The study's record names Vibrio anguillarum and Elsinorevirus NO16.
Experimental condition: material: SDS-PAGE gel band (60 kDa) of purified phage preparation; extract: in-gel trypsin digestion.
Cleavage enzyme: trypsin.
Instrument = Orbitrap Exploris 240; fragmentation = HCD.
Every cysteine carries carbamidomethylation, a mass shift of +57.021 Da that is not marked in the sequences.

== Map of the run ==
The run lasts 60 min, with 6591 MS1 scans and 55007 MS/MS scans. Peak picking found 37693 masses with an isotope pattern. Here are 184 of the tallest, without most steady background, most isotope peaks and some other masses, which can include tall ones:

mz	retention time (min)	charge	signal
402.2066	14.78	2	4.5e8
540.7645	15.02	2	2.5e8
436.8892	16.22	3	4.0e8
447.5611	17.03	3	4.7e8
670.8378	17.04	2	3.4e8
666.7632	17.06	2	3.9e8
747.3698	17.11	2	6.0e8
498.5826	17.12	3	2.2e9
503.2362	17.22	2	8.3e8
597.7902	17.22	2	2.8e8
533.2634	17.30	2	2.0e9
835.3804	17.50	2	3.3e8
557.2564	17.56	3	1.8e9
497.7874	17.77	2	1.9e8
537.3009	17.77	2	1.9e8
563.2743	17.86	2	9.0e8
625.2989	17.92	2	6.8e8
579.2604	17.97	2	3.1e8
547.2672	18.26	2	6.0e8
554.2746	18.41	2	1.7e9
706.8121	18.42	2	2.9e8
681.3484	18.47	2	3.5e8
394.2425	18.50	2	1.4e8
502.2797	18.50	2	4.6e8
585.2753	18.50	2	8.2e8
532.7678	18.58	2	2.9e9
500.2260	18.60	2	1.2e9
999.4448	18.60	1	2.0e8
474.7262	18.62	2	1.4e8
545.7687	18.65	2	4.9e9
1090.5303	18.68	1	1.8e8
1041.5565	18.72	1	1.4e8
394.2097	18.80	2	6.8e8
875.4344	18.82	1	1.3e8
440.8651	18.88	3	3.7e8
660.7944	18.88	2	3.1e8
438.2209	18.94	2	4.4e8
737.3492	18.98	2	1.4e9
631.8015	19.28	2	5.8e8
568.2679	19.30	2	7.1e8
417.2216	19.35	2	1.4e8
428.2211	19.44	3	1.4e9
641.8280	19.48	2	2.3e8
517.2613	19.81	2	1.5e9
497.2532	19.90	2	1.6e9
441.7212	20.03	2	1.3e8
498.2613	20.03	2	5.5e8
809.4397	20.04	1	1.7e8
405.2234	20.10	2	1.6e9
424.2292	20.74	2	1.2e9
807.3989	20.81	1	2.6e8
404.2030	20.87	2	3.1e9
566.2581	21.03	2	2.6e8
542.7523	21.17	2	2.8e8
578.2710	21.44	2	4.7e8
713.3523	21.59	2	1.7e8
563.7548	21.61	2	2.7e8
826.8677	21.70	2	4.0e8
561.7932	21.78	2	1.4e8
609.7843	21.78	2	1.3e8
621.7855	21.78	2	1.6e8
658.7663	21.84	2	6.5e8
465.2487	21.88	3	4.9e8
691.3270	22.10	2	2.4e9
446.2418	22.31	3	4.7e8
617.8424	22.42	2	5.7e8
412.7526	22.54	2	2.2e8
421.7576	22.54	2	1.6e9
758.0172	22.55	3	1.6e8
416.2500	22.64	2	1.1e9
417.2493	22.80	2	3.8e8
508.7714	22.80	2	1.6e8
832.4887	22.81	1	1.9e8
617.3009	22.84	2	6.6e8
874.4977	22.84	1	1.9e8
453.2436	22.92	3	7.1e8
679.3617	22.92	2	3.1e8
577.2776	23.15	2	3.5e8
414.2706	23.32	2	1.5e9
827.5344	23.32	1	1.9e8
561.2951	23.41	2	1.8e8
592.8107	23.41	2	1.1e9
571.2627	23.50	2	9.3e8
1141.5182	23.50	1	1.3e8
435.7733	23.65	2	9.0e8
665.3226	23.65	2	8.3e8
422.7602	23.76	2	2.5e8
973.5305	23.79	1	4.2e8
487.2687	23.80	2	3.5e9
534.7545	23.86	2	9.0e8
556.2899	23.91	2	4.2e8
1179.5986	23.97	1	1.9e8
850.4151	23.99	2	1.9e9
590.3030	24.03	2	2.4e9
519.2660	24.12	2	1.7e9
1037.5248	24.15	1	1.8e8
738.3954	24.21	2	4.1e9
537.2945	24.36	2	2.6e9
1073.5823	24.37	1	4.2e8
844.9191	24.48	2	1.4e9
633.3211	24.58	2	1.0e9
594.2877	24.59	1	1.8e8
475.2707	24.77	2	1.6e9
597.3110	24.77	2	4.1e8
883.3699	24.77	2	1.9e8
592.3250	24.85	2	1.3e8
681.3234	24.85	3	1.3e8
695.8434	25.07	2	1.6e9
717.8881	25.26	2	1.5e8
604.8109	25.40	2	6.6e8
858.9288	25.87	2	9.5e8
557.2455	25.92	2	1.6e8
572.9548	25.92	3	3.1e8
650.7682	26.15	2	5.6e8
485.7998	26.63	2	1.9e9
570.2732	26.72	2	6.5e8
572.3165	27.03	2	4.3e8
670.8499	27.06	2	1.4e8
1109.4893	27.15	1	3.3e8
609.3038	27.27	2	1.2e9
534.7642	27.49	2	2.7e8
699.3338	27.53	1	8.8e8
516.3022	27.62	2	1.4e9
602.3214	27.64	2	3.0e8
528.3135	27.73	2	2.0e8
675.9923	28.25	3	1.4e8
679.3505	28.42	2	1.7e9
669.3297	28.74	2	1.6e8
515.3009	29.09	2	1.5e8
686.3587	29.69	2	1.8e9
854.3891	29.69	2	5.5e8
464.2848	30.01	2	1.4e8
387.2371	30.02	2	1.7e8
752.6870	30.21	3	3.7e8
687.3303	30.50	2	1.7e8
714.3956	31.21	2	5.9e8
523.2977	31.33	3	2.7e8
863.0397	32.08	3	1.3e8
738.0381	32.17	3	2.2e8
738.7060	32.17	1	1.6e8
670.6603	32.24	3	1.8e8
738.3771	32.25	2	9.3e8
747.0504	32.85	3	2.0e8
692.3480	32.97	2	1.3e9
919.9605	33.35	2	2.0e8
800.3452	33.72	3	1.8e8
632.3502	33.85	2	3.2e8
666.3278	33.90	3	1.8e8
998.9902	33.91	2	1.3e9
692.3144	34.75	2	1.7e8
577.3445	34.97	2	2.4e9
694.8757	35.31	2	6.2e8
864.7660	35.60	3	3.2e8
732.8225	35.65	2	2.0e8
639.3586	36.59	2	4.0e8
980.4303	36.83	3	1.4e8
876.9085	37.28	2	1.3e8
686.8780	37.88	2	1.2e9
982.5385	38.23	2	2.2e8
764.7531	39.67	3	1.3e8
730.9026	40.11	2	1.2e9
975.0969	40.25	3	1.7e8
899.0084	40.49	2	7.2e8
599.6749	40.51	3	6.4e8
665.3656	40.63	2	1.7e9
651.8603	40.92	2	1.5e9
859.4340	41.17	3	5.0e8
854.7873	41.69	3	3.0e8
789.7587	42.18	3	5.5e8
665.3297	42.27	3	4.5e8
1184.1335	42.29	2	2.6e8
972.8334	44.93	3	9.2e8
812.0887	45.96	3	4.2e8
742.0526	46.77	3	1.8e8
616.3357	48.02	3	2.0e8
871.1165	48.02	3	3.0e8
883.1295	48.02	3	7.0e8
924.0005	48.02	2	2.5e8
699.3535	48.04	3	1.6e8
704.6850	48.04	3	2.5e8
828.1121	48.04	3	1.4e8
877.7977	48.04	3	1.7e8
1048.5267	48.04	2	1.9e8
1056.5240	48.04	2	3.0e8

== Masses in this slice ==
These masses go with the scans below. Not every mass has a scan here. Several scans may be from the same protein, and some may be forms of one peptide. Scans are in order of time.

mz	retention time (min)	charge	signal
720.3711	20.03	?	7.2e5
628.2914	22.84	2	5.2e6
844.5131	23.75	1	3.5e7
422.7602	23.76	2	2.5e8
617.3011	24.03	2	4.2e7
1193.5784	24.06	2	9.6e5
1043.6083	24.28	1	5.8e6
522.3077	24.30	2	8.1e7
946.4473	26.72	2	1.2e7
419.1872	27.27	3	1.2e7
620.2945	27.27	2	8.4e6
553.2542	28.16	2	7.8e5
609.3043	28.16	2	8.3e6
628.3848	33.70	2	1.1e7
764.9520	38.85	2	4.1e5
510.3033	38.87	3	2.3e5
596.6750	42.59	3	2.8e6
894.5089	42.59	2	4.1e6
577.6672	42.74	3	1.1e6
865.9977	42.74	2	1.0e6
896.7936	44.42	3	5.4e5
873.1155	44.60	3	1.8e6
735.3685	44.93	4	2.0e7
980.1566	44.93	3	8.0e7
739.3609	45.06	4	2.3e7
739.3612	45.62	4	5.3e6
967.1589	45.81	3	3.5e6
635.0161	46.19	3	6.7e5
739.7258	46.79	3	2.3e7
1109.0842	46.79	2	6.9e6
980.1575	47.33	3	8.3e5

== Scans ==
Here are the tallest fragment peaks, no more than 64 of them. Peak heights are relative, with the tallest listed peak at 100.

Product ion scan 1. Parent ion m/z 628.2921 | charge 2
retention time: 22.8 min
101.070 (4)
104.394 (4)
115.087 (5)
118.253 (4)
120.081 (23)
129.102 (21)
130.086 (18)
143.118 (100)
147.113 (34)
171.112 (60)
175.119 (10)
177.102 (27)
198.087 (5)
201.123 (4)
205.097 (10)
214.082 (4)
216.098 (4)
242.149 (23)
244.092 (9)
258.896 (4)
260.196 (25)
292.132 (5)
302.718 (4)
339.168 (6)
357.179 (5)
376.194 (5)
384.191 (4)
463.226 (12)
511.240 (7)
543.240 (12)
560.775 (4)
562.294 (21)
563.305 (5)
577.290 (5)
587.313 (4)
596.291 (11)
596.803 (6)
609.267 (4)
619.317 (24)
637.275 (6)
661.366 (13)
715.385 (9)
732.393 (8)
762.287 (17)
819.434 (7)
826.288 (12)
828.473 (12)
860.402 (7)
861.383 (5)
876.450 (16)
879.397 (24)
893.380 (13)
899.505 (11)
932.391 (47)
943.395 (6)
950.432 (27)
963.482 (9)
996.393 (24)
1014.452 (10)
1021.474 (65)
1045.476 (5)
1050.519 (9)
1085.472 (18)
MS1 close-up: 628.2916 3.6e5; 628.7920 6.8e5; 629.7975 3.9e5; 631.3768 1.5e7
Rank 1: AVAAGM[Oxidation]NPMDLK plus a sodium ion in place of a proton (+21.982 Da), site not determined
Chance of being right: 25%
Next best: AVAAGMNPM[Oxidation]DLK with a sodium ion in place of a proton (+21.982 Da) (unlocalised) - 10%
Peak annotations for the first candidate:
m/z 147.113: y1
m/z 260.196: y2
m/z 943.395: y8
m/z 1085.472: y10
m/z 543.240: y10^2
m/z 171.112: b2
m/z 242.149: b3
m/z 996.393: b10
m/z 129.102: y1-18
m/z 130.086: y1-17
m/z 879.397: y8-64
m/z 950.432: y9-64
m/z 1021.474: y10-64
m/z 511.240: y10-64^2
m/z 932.391: b10-64
m/z 1045.476: b11-64
m/z 143.118: a2
m/z 596.291: prec-64^2

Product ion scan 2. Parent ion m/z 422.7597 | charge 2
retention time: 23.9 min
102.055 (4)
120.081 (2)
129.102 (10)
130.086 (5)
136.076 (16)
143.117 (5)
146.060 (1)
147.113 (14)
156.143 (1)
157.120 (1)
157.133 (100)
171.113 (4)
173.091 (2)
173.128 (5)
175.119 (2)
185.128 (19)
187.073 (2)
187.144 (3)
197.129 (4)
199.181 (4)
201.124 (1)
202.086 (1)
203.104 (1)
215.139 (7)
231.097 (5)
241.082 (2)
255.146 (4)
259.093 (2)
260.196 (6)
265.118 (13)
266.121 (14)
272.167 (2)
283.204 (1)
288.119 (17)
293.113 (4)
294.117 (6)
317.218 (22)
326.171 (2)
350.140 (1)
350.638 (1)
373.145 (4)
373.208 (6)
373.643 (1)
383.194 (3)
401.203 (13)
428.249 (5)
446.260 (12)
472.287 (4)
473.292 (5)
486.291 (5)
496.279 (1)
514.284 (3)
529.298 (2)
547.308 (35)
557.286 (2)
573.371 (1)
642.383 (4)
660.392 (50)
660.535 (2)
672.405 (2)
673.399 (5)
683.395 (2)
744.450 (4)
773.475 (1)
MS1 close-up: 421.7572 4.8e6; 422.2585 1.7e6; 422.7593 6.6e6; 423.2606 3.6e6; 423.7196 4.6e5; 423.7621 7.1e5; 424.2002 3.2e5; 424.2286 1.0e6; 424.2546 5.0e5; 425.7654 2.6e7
Rank 1: AIITEGLK
Chance of being right: 99%
Peak annotations:
m/z 147.113: y1
m/z 260.196: y2
m/z 317.218: y3
m/z 446.260: y4
m/z 547.308: y5
m/z 660.392: y6
m/z 773.475: y7
m/z 185.128: b2
m/z 129.102: y1-18
m/z 130.086: y1-17
m/z 428.249: y4-18
m/z 529.298: y5-18
m/z 642.383: y6-18
m/z 157.133: a2
m/z 143.117: internal GL-28
m/z 171.113: internal GL
m/z 187.073: internal EG
m/z 187.144: internal IT-28
m/z 197.129: internal IT-18
m/z 203.104: internal TE-28
m/z 215.139: internal IT
m/z 231.097: internal TE
m/z 288.119: internal TEG
m/z 401.203: internal ITEG
m/z 102.055: imm. E

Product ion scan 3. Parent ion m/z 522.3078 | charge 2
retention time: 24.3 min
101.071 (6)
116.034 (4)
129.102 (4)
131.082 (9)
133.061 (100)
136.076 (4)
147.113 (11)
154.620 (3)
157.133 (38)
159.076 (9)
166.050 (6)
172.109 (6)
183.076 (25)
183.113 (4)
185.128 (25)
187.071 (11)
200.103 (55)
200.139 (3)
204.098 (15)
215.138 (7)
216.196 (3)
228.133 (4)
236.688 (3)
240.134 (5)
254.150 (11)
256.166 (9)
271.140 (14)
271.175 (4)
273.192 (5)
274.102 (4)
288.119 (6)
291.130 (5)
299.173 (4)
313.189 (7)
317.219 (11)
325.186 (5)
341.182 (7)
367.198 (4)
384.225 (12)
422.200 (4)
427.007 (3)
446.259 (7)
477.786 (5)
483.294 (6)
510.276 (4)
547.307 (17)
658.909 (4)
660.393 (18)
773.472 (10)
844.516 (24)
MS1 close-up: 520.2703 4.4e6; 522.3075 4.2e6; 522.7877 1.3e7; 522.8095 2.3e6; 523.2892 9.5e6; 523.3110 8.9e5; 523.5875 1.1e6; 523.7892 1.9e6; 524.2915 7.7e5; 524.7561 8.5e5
Against scan 2, this peptide measures about 199.10 Da heavier. Recurring here: scan 2's y1, y3, y4, y5, y6 and y7. Moved by the same mass: that scan's b2 to 384.225 (b4 here).
Rank 1: AQAIITEGLK
Chance of being right: 99%
Peak annotations:
m/z 147.113: y1
m/z 317.219: y3
m/z 446.259: y4
m/z 547.307: y5
m/z 660.393: y6
m/z 773.472: y7
m/z 844.516: y8
m/z 200.103: b2
m/z 271.140: b3
m/z 384.225: b4
m/z 129.102: y1-18
m/z 477.786: y9-18^2
m/z 183.076: b2-17
m/z 367.198: b4-17
m/z 172.109: a2
m/z 288.119: internal TEG
m/z 313.189: internal QAI
m/z 101.071: imm. Q

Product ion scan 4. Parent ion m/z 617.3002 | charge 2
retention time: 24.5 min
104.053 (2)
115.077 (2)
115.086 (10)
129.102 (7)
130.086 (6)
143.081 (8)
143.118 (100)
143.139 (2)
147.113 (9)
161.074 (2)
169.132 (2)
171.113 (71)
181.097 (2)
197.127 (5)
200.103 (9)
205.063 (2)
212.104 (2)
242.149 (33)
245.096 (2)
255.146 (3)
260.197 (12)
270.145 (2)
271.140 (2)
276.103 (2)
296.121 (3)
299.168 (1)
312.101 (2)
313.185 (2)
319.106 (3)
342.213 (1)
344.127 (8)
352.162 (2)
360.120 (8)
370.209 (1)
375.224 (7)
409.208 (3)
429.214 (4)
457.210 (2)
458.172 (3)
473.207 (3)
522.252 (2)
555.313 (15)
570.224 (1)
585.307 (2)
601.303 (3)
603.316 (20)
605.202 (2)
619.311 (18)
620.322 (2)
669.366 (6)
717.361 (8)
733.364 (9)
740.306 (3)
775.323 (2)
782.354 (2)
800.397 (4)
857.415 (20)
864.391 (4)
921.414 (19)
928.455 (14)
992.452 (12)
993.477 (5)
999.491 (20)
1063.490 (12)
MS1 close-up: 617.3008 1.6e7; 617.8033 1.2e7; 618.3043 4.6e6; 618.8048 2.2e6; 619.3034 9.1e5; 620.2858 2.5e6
Rank 1: AVAAGM[Oxidation]NPMDLK
Chance of being right: 60%
Next best: AVAAGMNPM[Oxidation]DLK - 40%
Peak annotations for the first candidate:
m/z 147.113: y1
m/z 260.197: y2
m/z 375.224: y3
m/z 603.316: y5
m/z 717.361: y6
m/z 864.391: y7
m/z 921.414: y8
m/z 992.452: y9
m/z 1063.490: y10
m/z 171.113: b2
m/z 242.149: b3
m/z 313.185: b4
m/z 370.209: b5
m/z 129.102: y1-18
m/z 130.086: y1-17
m/z 585.307: y5-18
m/z 800.397: y7-64
m/z 857.415: y8-64
m/z 928.455: y9-64
m/z 999.491: y10-64
m/z 143.118: a2
m/z 342.213: a5
m/z 115.086: internal AA-28
m/z 143.081: internal AA
m/z 200.103: internal AAG
m/z 205.063: internal GM[Oxidation]
m/z 212.104: internal NP
m/z 276.103: internal AGM[Oxidation]
m/z 319.106: internal GM[Oxidation]N
m/z 344.127: internal PMD
m/z 457.210: internal PMDL
m/z 458.172: internal NPMD
m/z 104.053: imm. M

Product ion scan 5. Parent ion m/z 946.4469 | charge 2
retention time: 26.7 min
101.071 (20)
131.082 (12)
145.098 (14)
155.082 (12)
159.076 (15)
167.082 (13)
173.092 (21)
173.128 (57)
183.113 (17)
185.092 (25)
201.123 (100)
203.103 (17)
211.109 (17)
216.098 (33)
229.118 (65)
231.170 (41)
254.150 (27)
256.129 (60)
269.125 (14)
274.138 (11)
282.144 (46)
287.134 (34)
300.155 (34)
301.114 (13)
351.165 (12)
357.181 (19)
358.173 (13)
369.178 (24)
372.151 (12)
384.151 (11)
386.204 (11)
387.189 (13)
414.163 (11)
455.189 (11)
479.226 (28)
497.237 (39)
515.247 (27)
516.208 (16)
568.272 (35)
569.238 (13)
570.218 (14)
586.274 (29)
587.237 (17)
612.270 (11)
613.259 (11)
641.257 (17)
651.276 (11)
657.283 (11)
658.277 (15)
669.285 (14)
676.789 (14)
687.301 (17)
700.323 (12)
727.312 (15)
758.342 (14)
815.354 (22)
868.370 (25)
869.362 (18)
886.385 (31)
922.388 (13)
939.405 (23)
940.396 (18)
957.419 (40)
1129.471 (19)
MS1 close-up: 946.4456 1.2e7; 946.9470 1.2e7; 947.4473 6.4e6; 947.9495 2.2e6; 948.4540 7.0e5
Rank 1: EVASQANDAAGDGTTTATVL
Chance of being right: 99%
Peak annotations:
m/z 231.170: y2
m/z 229.118: b2
m/z 300.155: b3
m/z 387.189: b4
m/z 515.247: b5
m/z 586.274: b6
m/z 700.323: b7
m/z 815.354: b8
m/z 886.385: b9
m/z 957.419: b10
m/z 1129.471: b12
m/z 211.109: b2-18
m/z 282.144: b3-18
m/z 369.178: b4-18
m/z 497.237: b5-18
m/z 568.272: b6-18
m/z 868.370: b9-18
m/z 869.362: b9-17
m/z 939.405: b10-18
m/z 940.396: b10-17
m/z 201.123: a2
m/z 131.082: internal AS-28
m/z 145.098: internal TA-28
m/z 155.082: internal TA-18
m/z 159.076: internal AS
m/z 173.092: internal TA
m/z 185.092: internal TT-18
m/z 203.103: internal TT
m/z 216.098: internal SQ
m/z 256.129: internal TTA-18
m/z 269.125: internal ASQ-18
m/z 274.138: internal TTA
m/z 287.134: internal ASQ
m/z 301.114: internal AND
m/z 358.173: internal ASQA
m/z 372.151: internal ANDA
m/z 386.204: internal VASQ
m/z 101.071: imm. Q

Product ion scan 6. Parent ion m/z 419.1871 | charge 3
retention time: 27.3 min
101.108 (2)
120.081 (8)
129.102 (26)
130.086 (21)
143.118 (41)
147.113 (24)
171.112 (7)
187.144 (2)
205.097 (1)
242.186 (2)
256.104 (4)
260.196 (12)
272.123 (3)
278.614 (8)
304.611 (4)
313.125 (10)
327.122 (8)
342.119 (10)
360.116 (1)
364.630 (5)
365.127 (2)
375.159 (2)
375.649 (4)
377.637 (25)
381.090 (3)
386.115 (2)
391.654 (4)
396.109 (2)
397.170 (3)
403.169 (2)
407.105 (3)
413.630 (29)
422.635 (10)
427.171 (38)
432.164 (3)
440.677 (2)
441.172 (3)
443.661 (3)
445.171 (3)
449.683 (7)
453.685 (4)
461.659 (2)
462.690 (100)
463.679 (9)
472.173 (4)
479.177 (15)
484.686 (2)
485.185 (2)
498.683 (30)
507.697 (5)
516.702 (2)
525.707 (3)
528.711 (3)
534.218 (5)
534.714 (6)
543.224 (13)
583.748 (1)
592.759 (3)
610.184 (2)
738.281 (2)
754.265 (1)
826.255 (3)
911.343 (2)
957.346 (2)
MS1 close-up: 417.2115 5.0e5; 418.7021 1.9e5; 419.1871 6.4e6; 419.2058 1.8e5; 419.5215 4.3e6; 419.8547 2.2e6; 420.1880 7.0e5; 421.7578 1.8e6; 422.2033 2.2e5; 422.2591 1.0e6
Rank 1: AVAAGMNPMDLK with a calcium ion in place of two protons (+37.947 Da) (unlocalised)
Chance of being right: 40%
Peak annotations:
m/z 147.113: y1
m/z 260.196: y2
m/z 543.224: y10^2
m/z 592.759: y11^2
m/z 171.112: b2
m/z 129.102: y1-18
m/z 130.086: y1-17
m/z 242.186: y2-18
m/z 738.281: y6-17
m/z 463.679: y8-17^2
m/z 534.218: y10-18^2
m/z 534.714: y10-17^2
m/z 583.748: y11-18^2
m/z 143.118: a2
m/z 101.108: imm. K

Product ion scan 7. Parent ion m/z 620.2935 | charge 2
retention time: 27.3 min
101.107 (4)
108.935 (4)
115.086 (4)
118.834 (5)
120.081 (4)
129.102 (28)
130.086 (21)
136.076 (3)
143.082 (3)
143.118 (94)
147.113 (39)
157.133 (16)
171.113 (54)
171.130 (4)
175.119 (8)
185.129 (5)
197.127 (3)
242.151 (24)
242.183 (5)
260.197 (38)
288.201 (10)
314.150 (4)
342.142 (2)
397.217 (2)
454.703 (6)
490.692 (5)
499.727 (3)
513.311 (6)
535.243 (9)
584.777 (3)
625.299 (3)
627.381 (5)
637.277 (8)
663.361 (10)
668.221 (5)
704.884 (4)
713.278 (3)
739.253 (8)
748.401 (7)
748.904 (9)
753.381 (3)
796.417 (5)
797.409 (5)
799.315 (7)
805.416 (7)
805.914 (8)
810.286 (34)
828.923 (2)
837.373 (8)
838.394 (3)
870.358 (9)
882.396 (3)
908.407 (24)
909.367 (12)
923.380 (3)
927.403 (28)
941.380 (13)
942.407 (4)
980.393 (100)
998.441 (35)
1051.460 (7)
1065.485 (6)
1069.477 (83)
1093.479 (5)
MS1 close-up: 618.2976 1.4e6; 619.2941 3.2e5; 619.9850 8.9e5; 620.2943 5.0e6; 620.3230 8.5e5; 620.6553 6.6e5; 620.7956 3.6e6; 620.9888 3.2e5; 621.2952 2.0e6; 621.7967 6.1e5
Rank 1: AVAAGMNPMDLK and a sodium ion in place of a proton (+21.982 Da), position not fixed by the fragments
Chance of being right: 90%
Peak annotations:
m/z 147.113: y1
m/z 260.197: y2
m/z 625.299: y5
m/z 927.403: y8
m/z 998.441: y9
m/z 499.727: y9^2
m/z 1069.477: y10
m/z 535.243: y10^2
m/z 584.777: y11^2
m/z 171.113: b2
m/z 242.151: b3
m/z 980.393: b10
m/z 1093.479: b11
m/z 129.102: y1-18
m/z 130.086: y1-17
m/z 1051.460: y10-18
m/z 143.118: a2
m/z 1065.485: a11
m/z 115.086: internal AA-28
m/z 143.082: internal AA
m/z 101.107: imm. K

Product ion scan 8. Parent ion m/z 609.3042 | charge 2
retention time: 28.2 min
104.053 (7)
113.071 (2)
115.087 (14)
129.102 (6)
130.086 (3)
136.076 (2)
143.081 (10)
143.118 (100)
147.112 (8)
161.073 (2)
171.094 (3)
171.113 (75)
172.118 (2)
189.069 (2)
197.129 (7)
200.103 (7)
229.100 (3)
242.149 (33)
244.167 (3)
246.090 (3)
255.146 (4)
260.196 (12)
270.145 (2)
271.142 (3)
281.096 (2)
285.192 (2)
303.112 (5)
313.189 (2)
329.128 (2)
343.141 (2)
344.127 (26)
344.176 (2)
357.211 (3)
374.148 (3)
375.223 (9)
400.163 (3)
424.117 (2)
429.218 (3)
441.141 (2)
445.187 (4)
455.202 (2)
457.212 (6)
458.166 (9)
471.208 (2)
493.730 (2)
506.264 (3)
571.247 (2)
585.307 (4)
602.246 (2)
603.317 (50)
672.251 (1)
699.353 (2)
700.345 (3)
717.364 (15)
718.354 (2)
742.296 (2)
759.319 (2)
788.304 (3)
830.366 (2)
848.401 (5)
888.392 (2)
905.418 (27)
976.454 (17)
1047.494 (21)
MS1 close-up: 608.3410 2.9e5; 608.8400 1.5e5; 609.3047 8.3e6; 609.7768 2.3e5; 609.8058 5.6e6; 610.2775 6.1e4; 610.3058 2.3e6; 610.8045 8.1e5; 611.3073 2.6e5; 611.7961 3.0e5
Compared with scan 7, this peptide measures about 21.98 Da lighter. The peaks in common include that scan's b2, b3, y1 and y2. Shifted by that mass: that scan's y5 to 603.317, y8 to 905.418, y9 to 976.454, y10 to 1047.494.
Rank 1: AVAAGMNPMDLK
Chance of being right: 99%
Peak annotations:
m/z 147.112: y1
m/z 260.196: y2
m/z 375.223: y3
m/z 506.264: y4
m/z 603.317: y5
m/z 717.364: y6
m/z 848.401: y7
m/z 905.418: y8
m/z 976.454: y9
m/z 1047.494: y10
m/z 171.113: b2
m/z 242.149: b3
m/z 313.189: b4
m/z 129.102: y1-18
m/z 130.086: y1-17
m/z 357.211: y3-18
m/z 585.307: y5-18
m/z 699.353: y6-18
m/z 888.392: y8-17
m/z 143.118: a2
m/z 285.192: a4
m/z 115.087: internal AA-28
m/z 143.081: internal AA
m/z 161.073: internal GM-28
m/z 189.069: internal GM
m/z 200.103: internal AAG
m/z 229.100: internal PM
m/z 246.090: internal MN
m/z 303.112: internal GMN
m/z 343.141: internal MNP
m/z 344.127: internal PMD
m/z 374.148: internal AGMN
m/z 400.163: internal GMNP
m/z 457.212: internal PMDL
m/z 458.166: internal NPMD
m/z 104.053: imm. M
m/z 172.118: b2 iso1

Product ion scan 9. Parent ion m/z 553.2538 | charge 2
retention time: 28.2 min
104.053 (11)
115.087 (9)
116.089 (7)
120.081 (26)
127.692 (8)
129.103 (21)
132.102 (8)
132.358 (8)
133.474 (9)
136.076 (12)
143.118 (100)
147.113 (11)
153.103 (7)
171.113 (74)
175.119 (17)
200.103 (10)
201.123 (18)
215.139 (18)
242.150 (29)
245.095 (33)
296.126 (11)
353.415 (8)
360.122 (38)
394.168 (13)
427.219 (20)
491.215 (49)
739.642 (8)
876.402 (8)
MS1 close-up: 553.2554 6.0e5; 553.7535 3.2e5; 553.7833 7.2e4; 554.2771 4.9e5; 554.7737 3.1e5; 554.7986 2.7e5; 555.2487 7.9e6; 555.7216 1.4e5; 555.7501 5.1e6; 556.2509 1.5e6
Against scan 8, the neutral mass is about 112.10 Da lighter. The two peak together, so the shorter may have broken off the longer in the ion source. Recurring here: scan 8's b2 and b3. Shifted by that mass: scan 8's y4 to 394.168 (y3 here), y5 to 491.215 (y4 here).
Rank 1: AVAAGMNPM[Oxidation]DL
Chance of being right: 95%
Peak annotations:
m/z 132.102: y1
m/z 394.168: y3
m/z 491.215: y4
m/z 171.113: b2
m/z 242.150: b3
m/z 427.219: y4-64
m/z 153.103: b2-18
m/z 143.118: a2
m/z 200.103: internal AAG
m/z 245.095: internal PM[Oxidation]
m/z 360.122: internal PM[Oxidation]D
m/z 104.053: imm. M

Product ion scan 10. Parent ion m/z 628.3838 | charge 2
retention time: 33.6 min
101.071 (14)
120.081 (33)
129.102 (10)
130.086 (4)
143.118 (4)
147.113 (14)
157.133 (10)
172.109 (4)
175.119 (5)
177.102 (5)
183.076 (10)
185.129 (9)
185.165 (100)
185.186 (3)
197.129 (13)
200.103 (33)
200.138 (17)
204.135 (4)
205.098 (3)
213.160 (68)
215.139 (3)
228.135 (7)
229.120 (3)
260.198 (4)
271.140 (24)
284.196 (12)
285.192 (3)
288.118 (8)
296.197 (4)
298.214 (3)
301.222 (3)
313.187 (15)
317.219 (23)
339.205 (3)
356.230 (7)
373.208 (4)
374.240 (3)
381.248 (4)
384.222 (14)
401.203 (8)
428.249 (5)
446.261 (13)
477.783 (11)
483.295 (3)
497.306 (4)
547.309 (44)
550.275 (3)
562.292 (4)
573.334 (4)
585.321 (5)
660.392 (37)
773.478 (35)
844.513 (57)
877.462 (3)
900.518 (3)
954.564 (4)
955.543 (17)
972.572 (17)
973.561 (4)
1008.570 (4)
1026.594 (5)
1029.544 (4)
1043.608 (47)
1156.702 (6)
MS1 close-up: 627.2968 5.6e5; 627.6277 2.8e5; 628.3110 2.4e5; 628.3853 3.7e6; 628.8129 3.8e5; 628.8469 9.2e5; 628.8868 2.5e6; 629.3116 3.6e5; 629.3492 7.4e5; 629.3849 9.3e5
Compared with scan 3, this peptide measures about 212.15 Da heavier. Recurring here: that scan's y1, y3, y4, y5, y6, y7 and y8. Shifted by that mass: that scan's b3 to 483.295 (b5 here).
Rank 1: VLAQAIITEGLK
Chance of being right: 99%
Peak annotations:
m/z 147.113: y1
m/z 260.198: y2
m/z 317.219: y3
m/z 446.261: y4
m/z 547.309: y5
m/z 660.392: y6
m/z 773.478: y7
m/z 844.513: y8
m/z 972.572: y9
m/z 1043.608: y10
m/z 1156.702: y11
m/z 213.160: b2
m/z 284.196: b3
m/z 483.295: b5
m/z 129.102: y1-18
m/z 130.086: y1-17
m/z 428.249: y4-18
m/z 954.564: y9-18
m/z 955.543: y9-17
m/z 477.783: y9-18^2
m/z 1026.594: y10-17
m/z 185.165: a2
m/z 157.133: internal LA-28
m/z 172.109: internal AQ-28
m/z 185.129: internal LA
m/z 197.129: internal IT-18
m/z 200.103: internal AQ
m/z 215.139: internal IT
m/z 271.140: internal AQA
m/z 288.118: internal TEG
m/z 298.214: internal AII
m/z 313.187: internal LAQ
m/z 384.222: internal LAQA
m/z 401.203: internal ITEG
m/z 101.071: imm. Q

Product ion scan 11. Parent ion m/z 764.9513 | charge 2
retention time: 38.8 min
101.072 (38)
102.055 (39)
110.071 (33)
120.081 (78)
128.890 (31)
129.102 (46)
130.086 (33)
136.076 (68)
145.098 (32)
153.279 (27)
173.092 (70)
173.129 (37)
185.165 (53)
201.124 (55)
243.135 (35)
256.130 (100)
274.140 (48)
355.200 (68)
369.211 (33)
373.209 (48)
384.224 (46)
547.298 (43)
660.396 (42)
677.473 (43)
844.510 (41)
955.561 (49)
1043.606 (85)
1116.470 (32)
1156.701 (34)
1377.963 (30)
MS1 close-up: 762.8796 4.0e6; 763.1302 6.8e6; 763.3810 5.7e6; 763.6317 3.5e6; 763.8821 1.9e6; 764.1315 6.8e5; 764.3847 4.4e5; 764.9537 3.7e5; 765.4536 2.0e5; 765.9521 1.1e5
Against scan 10, the neutral mass is about 273.13 Da heavier. Recurring here: scan 10's y5, y6, y8, y10 and y11.
Rank 1: TATVLAQAIITEGLK
Chance of being right: 99%
Peak annotations:
m/z 547.298: y5
m/z 660.396: y6
m/z 844.510: y8
m/z 1043.606: y10
m/z 1156.701: y11
m/z 173.092: b2
m/z 274.140: b3
m/z 373.209: b4
m/z 129.102: y1-18
m/z 130.086: y1-17
m/z 955.561: y9-17
m/z 256.130: b3-18
m/z 355.200: b4-18
m/z 145.098: a2
m/z 173.129: internal TV-28
m/z 201.124: internal TV
m/z 384.224: internal LAQA
m/z 101.072: imm. Q
m/z 102.055: imm. E

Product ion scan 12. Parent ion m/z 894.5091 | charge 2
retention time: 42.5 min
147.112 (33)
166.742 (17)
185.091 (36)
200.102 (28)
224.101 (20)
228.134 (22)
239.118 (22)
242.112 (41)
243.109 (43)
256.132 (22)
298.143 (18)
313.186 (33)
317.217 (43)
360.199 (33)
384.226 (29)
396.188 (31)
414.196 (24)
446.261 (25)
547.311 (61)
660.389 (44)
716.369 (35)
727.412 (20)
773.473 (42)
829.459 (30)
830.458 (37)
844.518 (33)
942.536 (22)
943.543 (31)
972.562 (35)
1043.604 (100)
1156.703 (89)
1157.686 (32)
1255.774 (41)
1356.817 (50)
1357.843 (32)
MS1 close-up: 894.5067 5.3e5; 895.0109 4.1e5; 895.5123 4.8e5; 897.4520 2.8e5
Against scan 11, this peptide measures about 259.12 Da heavier. Recurring here: that scan's y5, y6, y8, y10 and y11.
Rank 1: GTTTATVLAQAIITEGLK
Chance of being right: 99%
Peak annotations:
m/z 147.112: y1
m/z 317.217: y3
m/z 446.261: y4
m/z 547.311: y5
m/z 660.389: y6
m/z 773.473: y7
m/z 844.518: y8
m/z 972.562: y9
m/z 1043.604: y10
m/z 1156.703: y11
m/z 1255.774: y12
m/z 1356.817: y13
m/z 242.112: b3-18
m/z 414.196: b5-18
m/z 727.412: b8-18
m/z 200.102: internal AQ
m/z 313.186: internal LAQ
m/z 384.226: internal LAQA

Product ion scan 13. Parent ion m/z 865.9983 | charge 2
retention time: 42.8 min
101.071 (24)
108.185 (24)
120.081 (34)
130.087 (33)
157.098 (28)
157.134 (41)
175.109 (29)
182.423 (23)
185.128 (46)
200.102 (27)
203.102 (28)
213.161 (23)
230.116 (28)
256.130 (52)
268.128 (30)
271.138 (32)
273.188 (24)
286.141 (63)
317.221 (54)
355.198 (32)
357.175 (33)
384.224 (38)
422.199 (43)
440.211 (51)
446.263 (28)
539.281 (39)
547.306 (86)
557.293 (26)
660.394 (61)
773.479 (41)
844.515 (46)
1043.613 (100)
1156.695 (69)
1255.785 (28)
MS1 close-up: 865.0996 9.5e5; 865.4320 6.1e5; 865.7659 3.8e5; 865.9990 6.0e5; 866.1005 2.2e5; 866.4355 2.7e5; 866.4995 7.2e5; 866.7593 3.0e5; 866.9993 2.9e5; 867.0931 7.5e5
Compared with scan 12, this peptide measures about 57.02 Da lighter. Shared peaks include that scan's y3, y4, y5, y6, y7, y8, y10 and y11.
Rank 1: TTTATVLAQAIITEGLK
Chance of being right: 99%
Peak annotations:
m/z 317.221: y3
m/z 446.263: y4
m/z 547.306: y5
m/z 660.394: y6
m/z 773.479: y7
m/z 844.515: y8
m/z 1043.613: y10
m/z 1156.695: y11
m/z 203.102: b2
m/z 130.087: y1-17
m/z 286.141: b3-18
m/z 357.175: b4-18
m/z 557.293: b6-18
m/z 175.109: a2
m/z 157.134: internal LA-28
m/z 185.128: internal LA
m/z 200.102: internal AQ
m/z 213.161: internal VL
m/z 384.224: internal LAQA
m/z 101.071: imm. Q

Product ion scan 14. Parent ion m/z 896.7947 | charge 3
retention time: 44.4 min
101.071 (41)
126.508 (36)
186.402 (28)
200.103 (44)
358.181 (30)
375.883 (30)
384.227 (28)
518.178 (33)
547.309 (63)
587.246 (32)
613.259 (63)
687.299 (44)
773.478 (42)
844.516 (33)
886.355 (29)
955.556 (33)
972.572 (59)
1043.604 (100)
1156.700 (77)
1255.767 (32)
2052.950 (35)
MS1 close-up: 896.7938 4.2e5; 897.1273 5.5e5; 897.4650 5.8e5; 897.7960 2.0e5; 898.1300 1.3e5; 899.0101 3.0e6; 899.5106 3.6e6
Compared with scan 12, the neutral mass is about 900.36 Da heavier. The peaks in common include that scan's y5, y7, y8, y9, y10, y11 and y12.
Rank 1: ASQANDAAGDGTTTATVLAQAIITEGLK
Chance of being right: 90%
Peak annotations:
m/z 547.309: y5
m/z 773.478: y7
m/z 844.516: y8
m/z 972.572: y9
m/z 1043.604: y10
m/z 1156.700: y11
m/z 1255.767: y12
m/z 587.246: b6
m/z 955.556: y9-17
m/z 200.103: internal QA
m/z 384.227: internal LAQA
m/z 101.071: imm. Q

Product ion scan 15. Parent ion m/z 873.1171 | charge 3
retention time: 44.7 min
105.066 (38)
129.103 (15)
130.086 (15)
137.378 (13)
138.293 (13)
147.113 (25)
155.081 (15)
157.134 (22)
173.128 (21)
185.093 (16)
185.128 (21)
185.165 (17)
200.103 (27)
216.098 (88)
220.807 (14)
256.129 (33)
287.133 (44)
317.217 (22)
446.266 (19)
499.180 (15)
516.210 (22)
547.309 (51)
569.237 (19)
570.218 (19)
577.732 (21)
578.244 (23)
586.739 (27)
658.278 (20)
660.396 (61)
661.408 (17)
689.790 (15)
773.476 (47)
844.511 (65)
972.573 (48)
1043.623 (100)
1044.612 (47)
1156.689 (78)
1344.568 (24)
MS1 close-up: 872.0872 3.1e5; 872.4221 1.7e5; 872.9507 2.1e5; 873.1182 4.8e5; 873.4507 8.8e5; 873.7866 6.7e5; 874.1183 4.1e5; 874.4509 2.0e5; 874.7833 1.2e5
Against scan 14, the neutral mass is about 71.03 Da lighter. The peaks in common include that scan's y5, y7, y8, y9, y10 and y11. Moved by the same mass: that scan's b6 to 516.210 (b5 here).
Rank 1: SQANDAAGDGTTTATVLAQAIITEGLK
Chance of being right: 99%
Peak annotations:
m/z 147.113: y1
m/z 317.217: y3
m/z 446.266: y4
m/z 547.309: y5
m/z 660.396: y6
m/z 773.476: y7
m/z 844.511: y8
m/z 972.573: y9
m/z 1043.623: y10
m/z 1156.689: y11
m/z 216.098: b2
m/z 287.133: b3
m/z 516.210: b5
m/z 658.278: b7
m/z 129.103: y1-18
m/z 130.086: y1-17
m/z 499.180: b5-17
m/z 569.237: b6-18
m/z 570.218: b6-17
m/z 1344.568: b15-18
m/z 157.134: internal LA-28
m/z 185.128: internal LA
m/z 200.103: internal QA

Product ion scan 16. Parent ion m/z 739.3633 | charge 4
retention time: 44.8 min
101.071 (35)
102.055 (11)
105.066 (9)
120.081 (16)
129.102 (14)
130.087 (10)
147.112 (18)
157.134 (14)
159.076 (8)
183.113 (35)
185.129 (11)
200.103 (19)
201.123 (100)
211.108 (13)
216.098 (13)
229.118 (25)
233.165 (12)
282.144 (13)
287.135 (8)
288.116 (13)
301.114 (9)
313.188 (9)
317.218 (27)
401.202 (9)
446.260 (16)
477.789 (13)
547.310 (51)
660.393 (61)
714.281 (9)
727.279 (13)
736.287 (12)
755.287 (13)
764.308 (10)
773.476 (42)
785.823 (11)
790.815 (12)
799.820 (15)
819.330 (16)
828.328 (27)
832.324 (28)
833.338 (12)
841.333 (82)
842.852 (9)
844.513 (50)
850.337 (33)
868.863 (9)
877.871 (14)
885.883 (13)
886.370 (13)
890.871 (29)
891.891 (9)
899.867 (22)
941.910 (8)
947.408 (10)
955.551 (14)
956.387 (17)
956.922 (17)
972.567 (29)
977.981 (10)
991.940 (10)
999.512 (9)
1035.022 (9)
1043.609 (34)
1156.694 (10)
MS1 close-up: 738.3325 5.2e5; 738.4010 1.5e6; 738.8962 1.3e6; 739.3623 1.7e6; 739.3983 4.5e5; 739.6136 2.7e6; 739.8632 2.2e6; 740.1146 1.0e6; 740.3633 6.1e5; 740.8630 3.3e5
Rank 1: EVASQANDAAGDGTTTATVLAQAIITEGLK plus a potassium ion in place of a proton (+37.956 Da), site not determined
Chance of being right: 40%
Peak annotations:
m/z 147.112: y1
m/z 317.218: y3
m/z 446.260: y4
m/z 547.310: y5
m/z 660.393: y6
m/z 773.476: y7
m/z 844.513: y8
m/z 972.567: y9
m/z 1043.609: y10
m/z 1156.694: y11
m/z 999.512: y20^2
m/z 1035.022: y21^2
m/z 229.118: b2
m/z 129.102: y1-18
m/z 130.087: y1-17
m/z 955.551: y9-17
m/z 477.789: y9-18^2
m/z 211.108: b2-18
m/z 282.144: b3-18
m/z 102.055: a1
m/z 201.123: a2
m/z 157.134: internal LA-28
m/z 159.076: internal AS
m/z 185.129: internal LA
m/z 200.103: internal QA
m/z 216.098: internal SQ
m/z 287.135: internal ASQ
m/z 288.116: internal TEG
m/z 301.114: internal AND
m/z 313.188: internal LAQ
m/z 401.202: internal ITEG
m/z 101.071: imm. Q

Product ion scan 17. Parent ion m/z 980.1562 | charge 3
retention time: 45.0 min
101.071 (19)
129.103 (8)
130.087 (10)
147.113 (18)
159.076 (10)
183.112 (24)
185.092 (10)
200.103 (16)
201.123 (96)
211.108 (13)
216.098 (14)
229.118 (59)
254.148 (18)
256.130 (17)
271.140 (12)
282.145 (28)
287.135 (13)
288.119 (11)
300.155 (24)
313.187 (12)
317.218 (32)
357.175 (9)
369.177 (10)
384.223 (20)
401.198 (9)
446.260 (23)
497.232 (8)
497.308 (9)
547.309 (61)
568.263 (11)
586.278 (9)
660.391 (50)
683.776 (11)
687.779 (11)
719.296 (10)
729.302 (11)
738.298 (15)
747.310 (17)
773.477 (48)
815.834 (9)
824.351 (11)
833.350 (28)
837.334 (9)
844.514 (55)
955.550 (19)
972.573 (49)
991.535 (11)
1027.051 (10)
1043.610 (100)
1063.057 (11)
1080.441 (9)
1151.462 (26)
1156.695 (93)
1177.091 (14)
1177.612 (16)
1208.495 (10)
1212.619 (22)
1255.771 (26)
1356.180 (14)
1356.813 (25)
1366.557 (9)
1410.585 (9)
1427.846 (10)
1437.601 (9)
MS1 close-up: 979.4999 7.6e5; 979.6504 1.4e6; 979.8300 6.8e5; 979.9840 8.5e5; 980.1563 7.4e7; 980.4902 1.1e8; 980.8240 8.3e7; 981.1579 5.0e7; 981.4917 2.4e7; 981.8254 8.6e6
Relative to scan 14, this peptide measures about 250.08 Da heavier. Recurring here: that scan's y5, y7, y8, y9, y10, y11 and y12.
Rank 1: EVASQANDAAGDGTTTATVLAQAIITEGLK plus a sodium ion in place of a proton (+21.982 Da), site not determined
Chance of being right: 90%
Peak annotations:
m/z 147.113: y1
m/z 317.218: y3
m/z 446.260: y4
m/z 547.309: y5
m/z 660.391: y6
m/z 773.477: y7
m/z 844.514: y8
m/z 972.573: y9
m/z 1043.610: y10
m/z 1156.695: y11
m/z 1255.771: y12
m/z 1356.813: y13
m/z 1427.846: y14
m/z 991.535: y20^2
m/z 1027.051: y21^2
m/z 1177.091: y24^2
m/z 1212.619: y25^2
m/z 229.118: b2
m/z 300.155: b3
m/z 586.278: b6
m/z 1151.462: b12
m/z 1208.495: b13
m/z 1410.585: b15
m/z 129.103: y1-18
m/z 130.087: y1-17
m/z 955.550: y9-17
m/z 211.108: b2-18
m/z 282.145: b3-18
m/z 369.177: b4-18
m/z 497.232: b5-18
m/z 201.123: a2
m/z 159.076: internal AS
m/z 200.103: internal QA
m/z 216.098: internal SQ
m/z 271.140: internal AQA
m/z 287.135: internal ASQ
m/z 288.119: internal TEG
m/z 313.187: internal LAQ
m/z 384.223: internal LAQA
m/z 101.071: imm. Q

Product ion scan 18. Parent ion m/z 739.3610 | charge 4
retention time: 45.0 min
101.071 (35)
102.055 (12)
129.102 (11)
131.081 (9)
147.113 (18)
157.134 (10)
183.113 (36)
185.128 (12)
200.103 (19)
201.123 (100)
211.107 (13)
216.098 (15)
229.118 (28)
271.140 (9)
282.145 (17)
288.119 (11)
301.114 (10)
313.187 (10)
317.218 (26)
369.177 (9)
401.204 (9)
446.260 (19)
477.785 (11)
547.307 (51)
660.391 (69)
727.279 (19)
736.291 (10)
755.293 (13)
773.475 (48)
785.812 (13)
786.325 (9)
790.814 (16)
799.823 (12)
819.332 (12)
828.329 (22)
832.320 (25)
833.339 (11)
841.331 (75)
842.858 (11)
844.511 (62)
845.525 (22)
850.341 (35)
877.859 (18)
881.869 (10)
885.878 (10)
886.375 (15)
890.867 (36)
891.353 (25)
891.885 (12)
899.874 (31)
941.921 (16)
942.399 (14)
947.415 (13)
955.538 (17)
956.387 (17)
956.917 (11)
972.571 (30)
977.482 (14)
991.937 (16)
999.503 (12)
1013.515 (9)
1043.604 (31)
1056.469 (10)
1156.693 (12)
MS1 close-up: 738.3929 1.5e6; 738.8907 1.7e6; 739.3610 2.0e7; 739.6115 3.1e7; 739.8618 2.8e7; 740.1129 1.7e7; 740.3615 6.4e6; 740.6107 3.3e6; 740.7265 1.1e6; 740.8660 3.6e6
Rank 1: EVASQANDAAGDGTTTATVLAQAIITEGLK with a calcium ion in place of two protons (+37.947 Da); the site is not settled
Chance of being right: 40%
Peak annotations:
m/z 147.113: y1
m/z 317.218: y3
m/z 446.260: y4
m/z 547.307: y5
m/z 660.391: y6
m/z 773.475: y7
m/z 844.511: y8
m/z 972.571: y9
m/z 1043.604: y10
m/z 1156.693: y11
m/z 999.503: y20^2
m/z 229.118: b2
m/z 129.102: y1-18
m/z 955.538: y9-17
m/z 477.785: y9-18^2
m/z 211.107: b2-18
m/z 282.145: b3-18
m/z 369.177: b4-18
m/z 102.055: a1
m/z 201.123: a2
m/z 157.134: internal LA-28
m/z 185.128: internal LA
m/z 200.103: internal QA
m/z 216.098: internal SQ
m/z 271.140: internal AQA
m/z 288.119: internal TEG
m/z 301.114: internal AND
m/z 313.187: internal LAQ
m/z 401.204: internal ITEG
m/z 101.071: imm. Q

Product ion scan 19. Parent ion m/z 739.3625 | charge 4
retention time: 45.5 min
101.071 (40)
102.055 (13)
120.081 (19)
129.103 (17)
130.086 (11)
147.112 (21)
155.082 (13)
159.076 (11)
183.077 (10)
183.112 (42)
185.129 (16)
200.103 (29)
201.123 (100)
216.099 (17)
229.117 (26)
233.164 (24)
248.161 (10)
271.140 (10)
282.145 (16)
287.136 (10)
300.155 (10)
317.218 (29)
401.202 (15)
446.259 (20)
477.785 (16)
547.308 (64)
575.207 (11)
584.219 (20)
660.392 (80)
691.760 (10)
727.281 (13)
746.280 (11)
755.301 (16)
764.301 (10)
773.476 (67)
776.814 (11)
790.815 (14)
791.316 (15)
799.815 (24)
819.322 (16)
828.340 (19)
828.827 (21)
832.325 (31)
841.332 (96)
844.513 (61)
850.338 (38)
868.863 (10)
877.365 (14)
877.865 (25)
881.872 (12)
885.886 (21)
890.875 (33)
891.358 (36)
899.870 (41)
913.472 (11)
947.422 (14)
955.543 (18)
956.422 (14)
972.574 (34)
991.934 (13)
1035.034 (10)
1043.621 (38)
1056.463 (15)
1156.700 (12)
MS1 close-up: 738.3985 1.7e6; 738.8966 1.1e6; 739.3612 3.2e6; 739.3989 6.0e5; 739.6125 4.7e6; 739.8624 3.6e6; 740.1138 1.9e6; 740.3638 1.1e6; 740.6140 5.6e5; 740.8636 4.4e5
Rank 1: EVASQANDAAGDGTTTATVLAQAIITEGLK with a calcium ion in place of two protons (+37.947 Da); the site is not settled
Chance of being right: 40%
Peak annotations:
m/z 147.112: y1
m/z 317.218: y3
m/z 446.259: y4
m/z 547.308: y5
m/z 660.392: y6
m/z 773.476: y7
m/z 844.513: y8
m/z 972.574: y9
m/z 1043.621: y10
m/z 1156.700: y11
m/z 1035.034: y21^2
m/z 229.117: b2
m/z 300.155: b3
m/z 129.103: y1-18
m/z 130.086: y1-17
m/z 955.543: y9-17
m/z 477.785: y9-18^2
m/z 282.145: b3-18
m/z 102.055: a1
m/z 201.123: a2
m/z 159.076: internal AS
m/z 185.129: internal LA
m/z 200.103: internal QA
m/z 216.099: internal SQ
m/z 271.140: internal AQA
m/z 287.136: internal ASQ
m/z 401.202: internal ITEG
m/z 101.071: imm. Q

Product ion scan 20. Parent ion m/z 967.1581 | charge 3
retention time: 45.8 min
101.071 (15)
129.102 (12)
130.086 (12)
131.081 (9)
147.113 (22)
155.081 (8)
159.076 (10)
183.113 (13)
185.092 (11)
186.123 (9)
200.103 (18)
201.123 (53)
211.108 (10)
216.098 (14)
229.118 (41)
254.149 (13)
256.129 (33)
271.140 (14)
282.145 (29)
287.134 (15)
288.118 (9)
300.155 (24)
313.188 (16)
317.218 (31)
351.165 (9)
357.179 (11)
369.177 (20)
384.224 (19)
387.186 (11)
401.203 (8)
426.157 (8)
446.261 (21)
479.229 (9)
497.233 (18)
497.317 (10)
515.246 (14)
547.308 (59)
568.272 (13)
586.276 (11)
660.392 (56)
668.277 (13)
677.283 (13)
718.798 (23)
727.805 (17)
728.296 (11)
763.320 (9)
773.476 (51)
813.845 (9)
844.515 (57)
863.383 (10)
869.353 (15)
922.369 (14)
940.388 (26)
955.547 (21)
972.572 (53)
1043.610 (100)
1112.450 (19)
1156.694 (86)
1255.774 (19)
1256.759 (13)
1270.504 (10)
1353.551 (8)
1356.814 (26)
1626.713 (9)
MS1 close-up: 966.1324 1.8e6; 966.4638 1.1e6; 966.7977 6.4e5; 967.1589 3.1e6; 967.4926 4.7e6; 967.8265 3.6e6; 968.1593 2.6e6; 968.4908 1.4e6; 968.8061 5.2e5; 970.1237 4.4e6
Relative to scan 17, this peptide measures about 38.99 Da lighter. The peaks in common include scan 17's y5, y6, y7, y8, y9, y10, y11 and y13. Moved by the same mass: scan 17's b12 to 1112.450.
Rank 1: EVASQAN[Ammonia-loss]DAAGDGTTTATVLAQAIITEGLK
Chance of being right: 70%
Peak annotations:
m/z 147.113: y1
m/z 317.218: y3
m/z 446.261: y4
m/z 547.308: y5
m/z 660.392: y6
m/z 773.476: y7
m/z 844.515: y8
m/z 972.572: y9
m/z 1043.610: y10
m/z 1156.694: y11
m/z 1356.814: y13
m/z 229.118: b2
m/z 300.155: b3
m/z 387.186: b4
m/z 515.246: b5
m/z 1112.450: b12
m/z 129.102: y1-18
m/z 130.086: y1-17
m/z 955.547: y9-17
m/z 211.108: b2-18
m/z 282.145: b3-18
m/z 369.177: b4-18
m/z 497.233: b5-18
m/z 568.272: b6-18
m/z 1353.551: b15-18
m/z 201.123: a2
m/z 131.081: internal AS-28
m/z 159.076: internal AS
m/z 200.103: internal QA
m/z 216.098: internal SQ
m/z 271.140: internal AQA
m/z 287.134: internal ASQ
m/z 288.118: internal TEG
m/z 313.188: internal LAQ
m/z 384.224: internal LAQA
m/z 401.203: internal ITEG
m/z 101.071: imm. Q

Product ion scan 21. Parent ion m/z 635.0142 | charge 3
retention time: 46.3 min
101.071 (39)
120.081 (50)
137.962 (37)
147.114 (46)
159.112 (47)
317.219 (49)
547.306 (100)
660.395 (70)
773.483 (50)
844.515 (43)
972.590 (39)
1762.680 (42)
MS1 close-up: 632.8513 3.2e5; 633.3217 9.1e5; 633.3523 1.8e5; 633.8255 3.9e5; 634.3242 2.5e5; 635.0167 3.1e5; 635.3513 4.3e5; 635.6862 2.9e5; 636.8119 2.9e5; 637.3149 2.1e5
Compared with scan 12, the neutral mass is about 115.02 Da heavier. The peaks in common include that scan's y1, y3, y5, y6, y7 and y8.
Rank 1: DGTTTATVLAQAIITEGLK
Chance of being right: 90%
Peak annotations:
m/z 147.114: y1
m/z 317.219: y3
m/z 159.112: y3^2
m/z 547.306: y5
m/z 660.395: y6
m/z 773.483: y7
m/z 844.515: y8
m/z 972.590: y9
m/z 101.071: imm. Q

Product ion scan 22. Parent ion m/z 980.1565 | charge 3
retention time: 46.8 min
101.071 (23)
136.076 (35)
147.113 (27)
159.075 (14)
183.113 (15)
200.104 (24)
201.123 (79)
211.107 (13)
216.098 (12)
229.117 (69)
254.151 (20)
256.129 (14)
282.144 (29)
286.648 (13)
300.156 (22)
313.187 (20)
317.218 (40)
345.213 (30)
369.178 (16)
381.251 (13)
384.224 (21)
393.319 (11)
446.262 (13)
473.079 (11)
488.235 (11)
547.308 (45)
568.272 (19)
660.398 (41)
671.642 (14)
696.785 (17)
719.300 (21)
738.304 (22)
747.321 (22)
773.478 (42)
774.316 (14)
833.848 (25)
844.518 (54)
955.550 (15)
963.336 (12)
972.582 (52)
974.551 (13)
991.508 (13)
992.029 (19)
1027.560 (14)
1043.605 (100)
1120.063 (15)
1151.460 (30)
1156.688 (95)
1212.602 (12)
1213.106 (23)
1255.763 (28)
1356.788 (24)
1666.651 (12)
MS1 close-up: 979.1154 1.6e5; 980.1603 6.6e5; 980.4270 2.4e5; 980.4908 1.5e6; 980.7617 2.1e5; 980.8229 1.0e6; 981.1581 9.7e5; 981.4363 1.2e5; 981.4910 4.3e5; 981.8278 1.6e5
The same precursor as scan 17, but 2 min later. The peaks in common include that scan's y7, y8, y9, y10, y11, y12, y13 and y25^2.
Rank 1: EVASQANDAAGDGTTTATVLAQAIITEGLK, carrying a sodium ion in place of a proton (+21.982 Da) at an undetermined site
Chance of being right: 90%
Peak annotations:
m/z 147.113: y1
m/z 317.218: y3
m/z 446.262: y4
m/z 547.308: y5
m/z 660.398: y6
m/z 773.478: y7
m/z 844.518: y8
m/z 972.582: y9
m/z 1043.605: y10
m/z 1156.688: y11
m/z 1255.763: y12
m/z 1356.788: y13
m/z 991.508: y20^2
m/z 1120.063: y23^2
m/z 1212.602: y25^2
m/z 229.117: b2
m/z 300.156: b3
m/z 1151.460: b12
m/z 955.550: y9-17
m/z 211.107: b2-18
m/z 282.144: b3-18
m/z 369.178: b4-18
m/z 568.272: b6-18
m/z 1666.651: b18-17
m/z 201.123: a2
m/z 159.075: internal AS
m/z 200.104: internal QA
m/z 216.098: internal SQ
m/z 313.187: internal LAQ
m/z 384.224: internal LAQA
m/z 101.071: imm. Q
m/z 1213.106: y25^2 iso1

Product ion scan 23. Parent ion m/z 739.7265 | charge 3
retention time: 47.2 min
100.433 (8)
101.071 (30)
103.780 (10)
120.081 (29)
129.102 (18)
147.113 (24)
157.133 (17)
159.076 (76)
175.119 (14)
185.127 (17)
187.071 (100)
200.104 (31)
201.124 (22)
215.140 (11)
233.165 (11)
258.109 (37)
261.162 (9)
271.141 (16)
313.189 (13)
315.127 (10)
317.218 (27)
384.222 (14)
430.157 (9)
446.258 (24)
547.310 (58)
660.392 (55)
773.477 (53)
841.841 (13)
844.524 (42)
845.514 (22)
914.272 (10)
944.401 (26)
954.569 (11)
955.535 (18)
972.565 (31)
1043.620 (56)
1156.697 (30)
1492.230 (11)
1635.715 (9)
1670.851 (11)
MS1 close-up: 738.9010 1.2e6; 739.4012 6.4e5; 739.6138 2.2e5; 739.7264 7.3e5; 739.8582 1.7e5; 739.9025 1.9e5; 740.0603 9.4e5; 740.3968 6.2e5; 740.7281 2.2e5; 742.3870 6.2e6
Relative to scan 21, this peptide measures about 314.14 Da heavier. Shared peaks include scan 21's y1, y3, y5, y6, y7 and y8.
Rank 1: DAAGDGTTTATVLAQAIITEGLK
Chance of being right: 99%
Peak annotations:
m/z 147.113: y1
m/z 317.218: y3
m/z 446.258: y4
m/z 547.310: y5
m/z 660.392: y6
m/z 773.477: y7
m/z 844.524: y8
m/z 972.565: y9
m/z 1043.620: y10
m/z 1156.697: y11
m/z 187.071: b2
m/z 258.109: b3
m/z 315.127: b4
m/z 430.157: b5
m/z 1670.851: b18
m/z 129.102: y1-18
m/z 954.569: y9-18
m/z 955.535: y9-17
m/z 944.401: b11-18
m/z 159.076: a2
m/z 157.133: internal LA-28
m/z 185.127: internal LA
m/z 200.104: internal AQ
m/z 201.124: internal TV
m/z 215.140: internal IT
m/z 271.141: internal AQA
m/z 313.189: internal LAQ
m/z 384.222: internal LAQA
m/z 101.071: imm. Q

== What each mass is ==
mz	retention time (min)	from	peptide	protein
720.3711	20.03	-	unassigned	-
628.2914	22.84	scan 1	AVAAGM[Oxidation]NPMDLK + a sodium ion in place of a proton (+21.982 Da) (site open) (only a guess)	groL, if the peptide is right
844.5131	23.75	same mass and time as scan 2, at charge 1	AIITEGLK	groL
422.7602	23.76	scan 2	AIITEGLK	groL
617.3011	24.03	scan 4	AVAAGM[Oxidation]NPMDLK (site uncertain)	groL
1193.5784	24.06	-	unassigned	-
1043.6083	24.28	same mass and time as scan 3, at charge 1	AQAIITEGLK	groL
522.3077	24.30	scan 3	AQAIITEGLK	groL
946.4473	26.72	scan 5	EVASQANDAAGDGTTTATVL	groL
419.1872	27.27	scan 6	AVAAGMNPMDLK and a calcium ion in place of two protons (+37.947 Da), position not fixed by the fragments (only a guess)	groL, if the peptide is right
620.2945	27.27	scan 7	AVAAGMNPMDLK, carrying a sodium ion in place of a proton (+21.982 Da) at an undetermined site	groL
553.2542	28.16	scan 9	AVAAGMNPM[Oxidation]DL	groL
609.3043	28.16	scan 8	AVAAGMNPMDLK	groL
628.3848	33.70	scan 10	VLAQAIITEGLK	groL
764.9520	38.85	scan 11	TATVLAQAIITEGLK	groL
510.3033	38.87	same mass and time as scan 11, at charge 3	TATVLAQAIITEGLK	groL
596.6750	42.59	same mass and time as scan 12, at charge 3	GTTTATVLAQAIITEGLK	groL
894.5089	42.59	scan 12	GTTTATVLAQAIITEGLK	groL
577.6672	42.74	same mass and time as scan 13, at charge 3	TTTATVLAQAIITEGLK	groL
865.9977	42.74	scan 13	TTTATVLAQAIITEGLK	groL
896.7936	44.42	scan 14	ASQANDAAGDGTTTATVLAQAIITEGLK	groL
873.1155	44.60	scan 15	SQANDAAGDGTTTATVLAQAIITEGLK	groL
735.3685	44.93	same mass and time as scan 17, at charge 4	EVASQANDAAGDGTTTATVLAQAIITEGLK with a sodium ion in place of a proton (+21.982 Da) (unlocalised)	groL
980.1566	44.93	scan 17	EVASQANDAAGDGTTTATVLAQAIITEGLK + a sodium ion in place of a proton (+21.982 Da) (site open)	groL
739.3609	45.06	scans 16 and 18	EVASQANDAAGDGTTTATVLAQAIITEGLK plus a calcium ion in place of two protons (+37.947 Da), site not determined (only a guess)	groL, if the peptide is right
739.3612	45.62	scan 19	EVASQANDAAGDGTTTATVLAQAIITEGLK + a calcium ion in place of two protons (+37.947 Da) (site open) (only a guess)	groL, if the peptide is right
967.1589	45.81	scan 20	EVASQAN[Ammonia-loss]DAAGDGTTTATVLAQAIITEGLK (uncertain)	groL, if the peptide is right
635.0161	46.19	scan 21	DGTTTATVLAQAIITEGLK	groL
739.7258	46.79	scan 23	DAAGDGTTTATVLAQAIITEGLK	groL
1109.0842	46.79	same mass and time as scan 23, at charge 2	DAAGDGTTTATVLAQAIITEGLK	groL
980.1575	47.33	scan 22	EVASQANDAAGDGTTTATVLAQAIITEGLK + a sodium ion in place of a proton (+21.982 Da) (site open)	groL

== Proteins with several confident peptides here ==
- Scans 2, 3, 4, 5, 7, 8, 9, 10, 11, 12, 13, 14, 15, 17, 21, 22 and 23: 14 peptides of Chaperonin GroEL (groL, A0ABD4KMS5). These scans cover residues 76-117 of its 544 residues. Scans 1, 6, 16, 18, 19 and 20 may belong here too.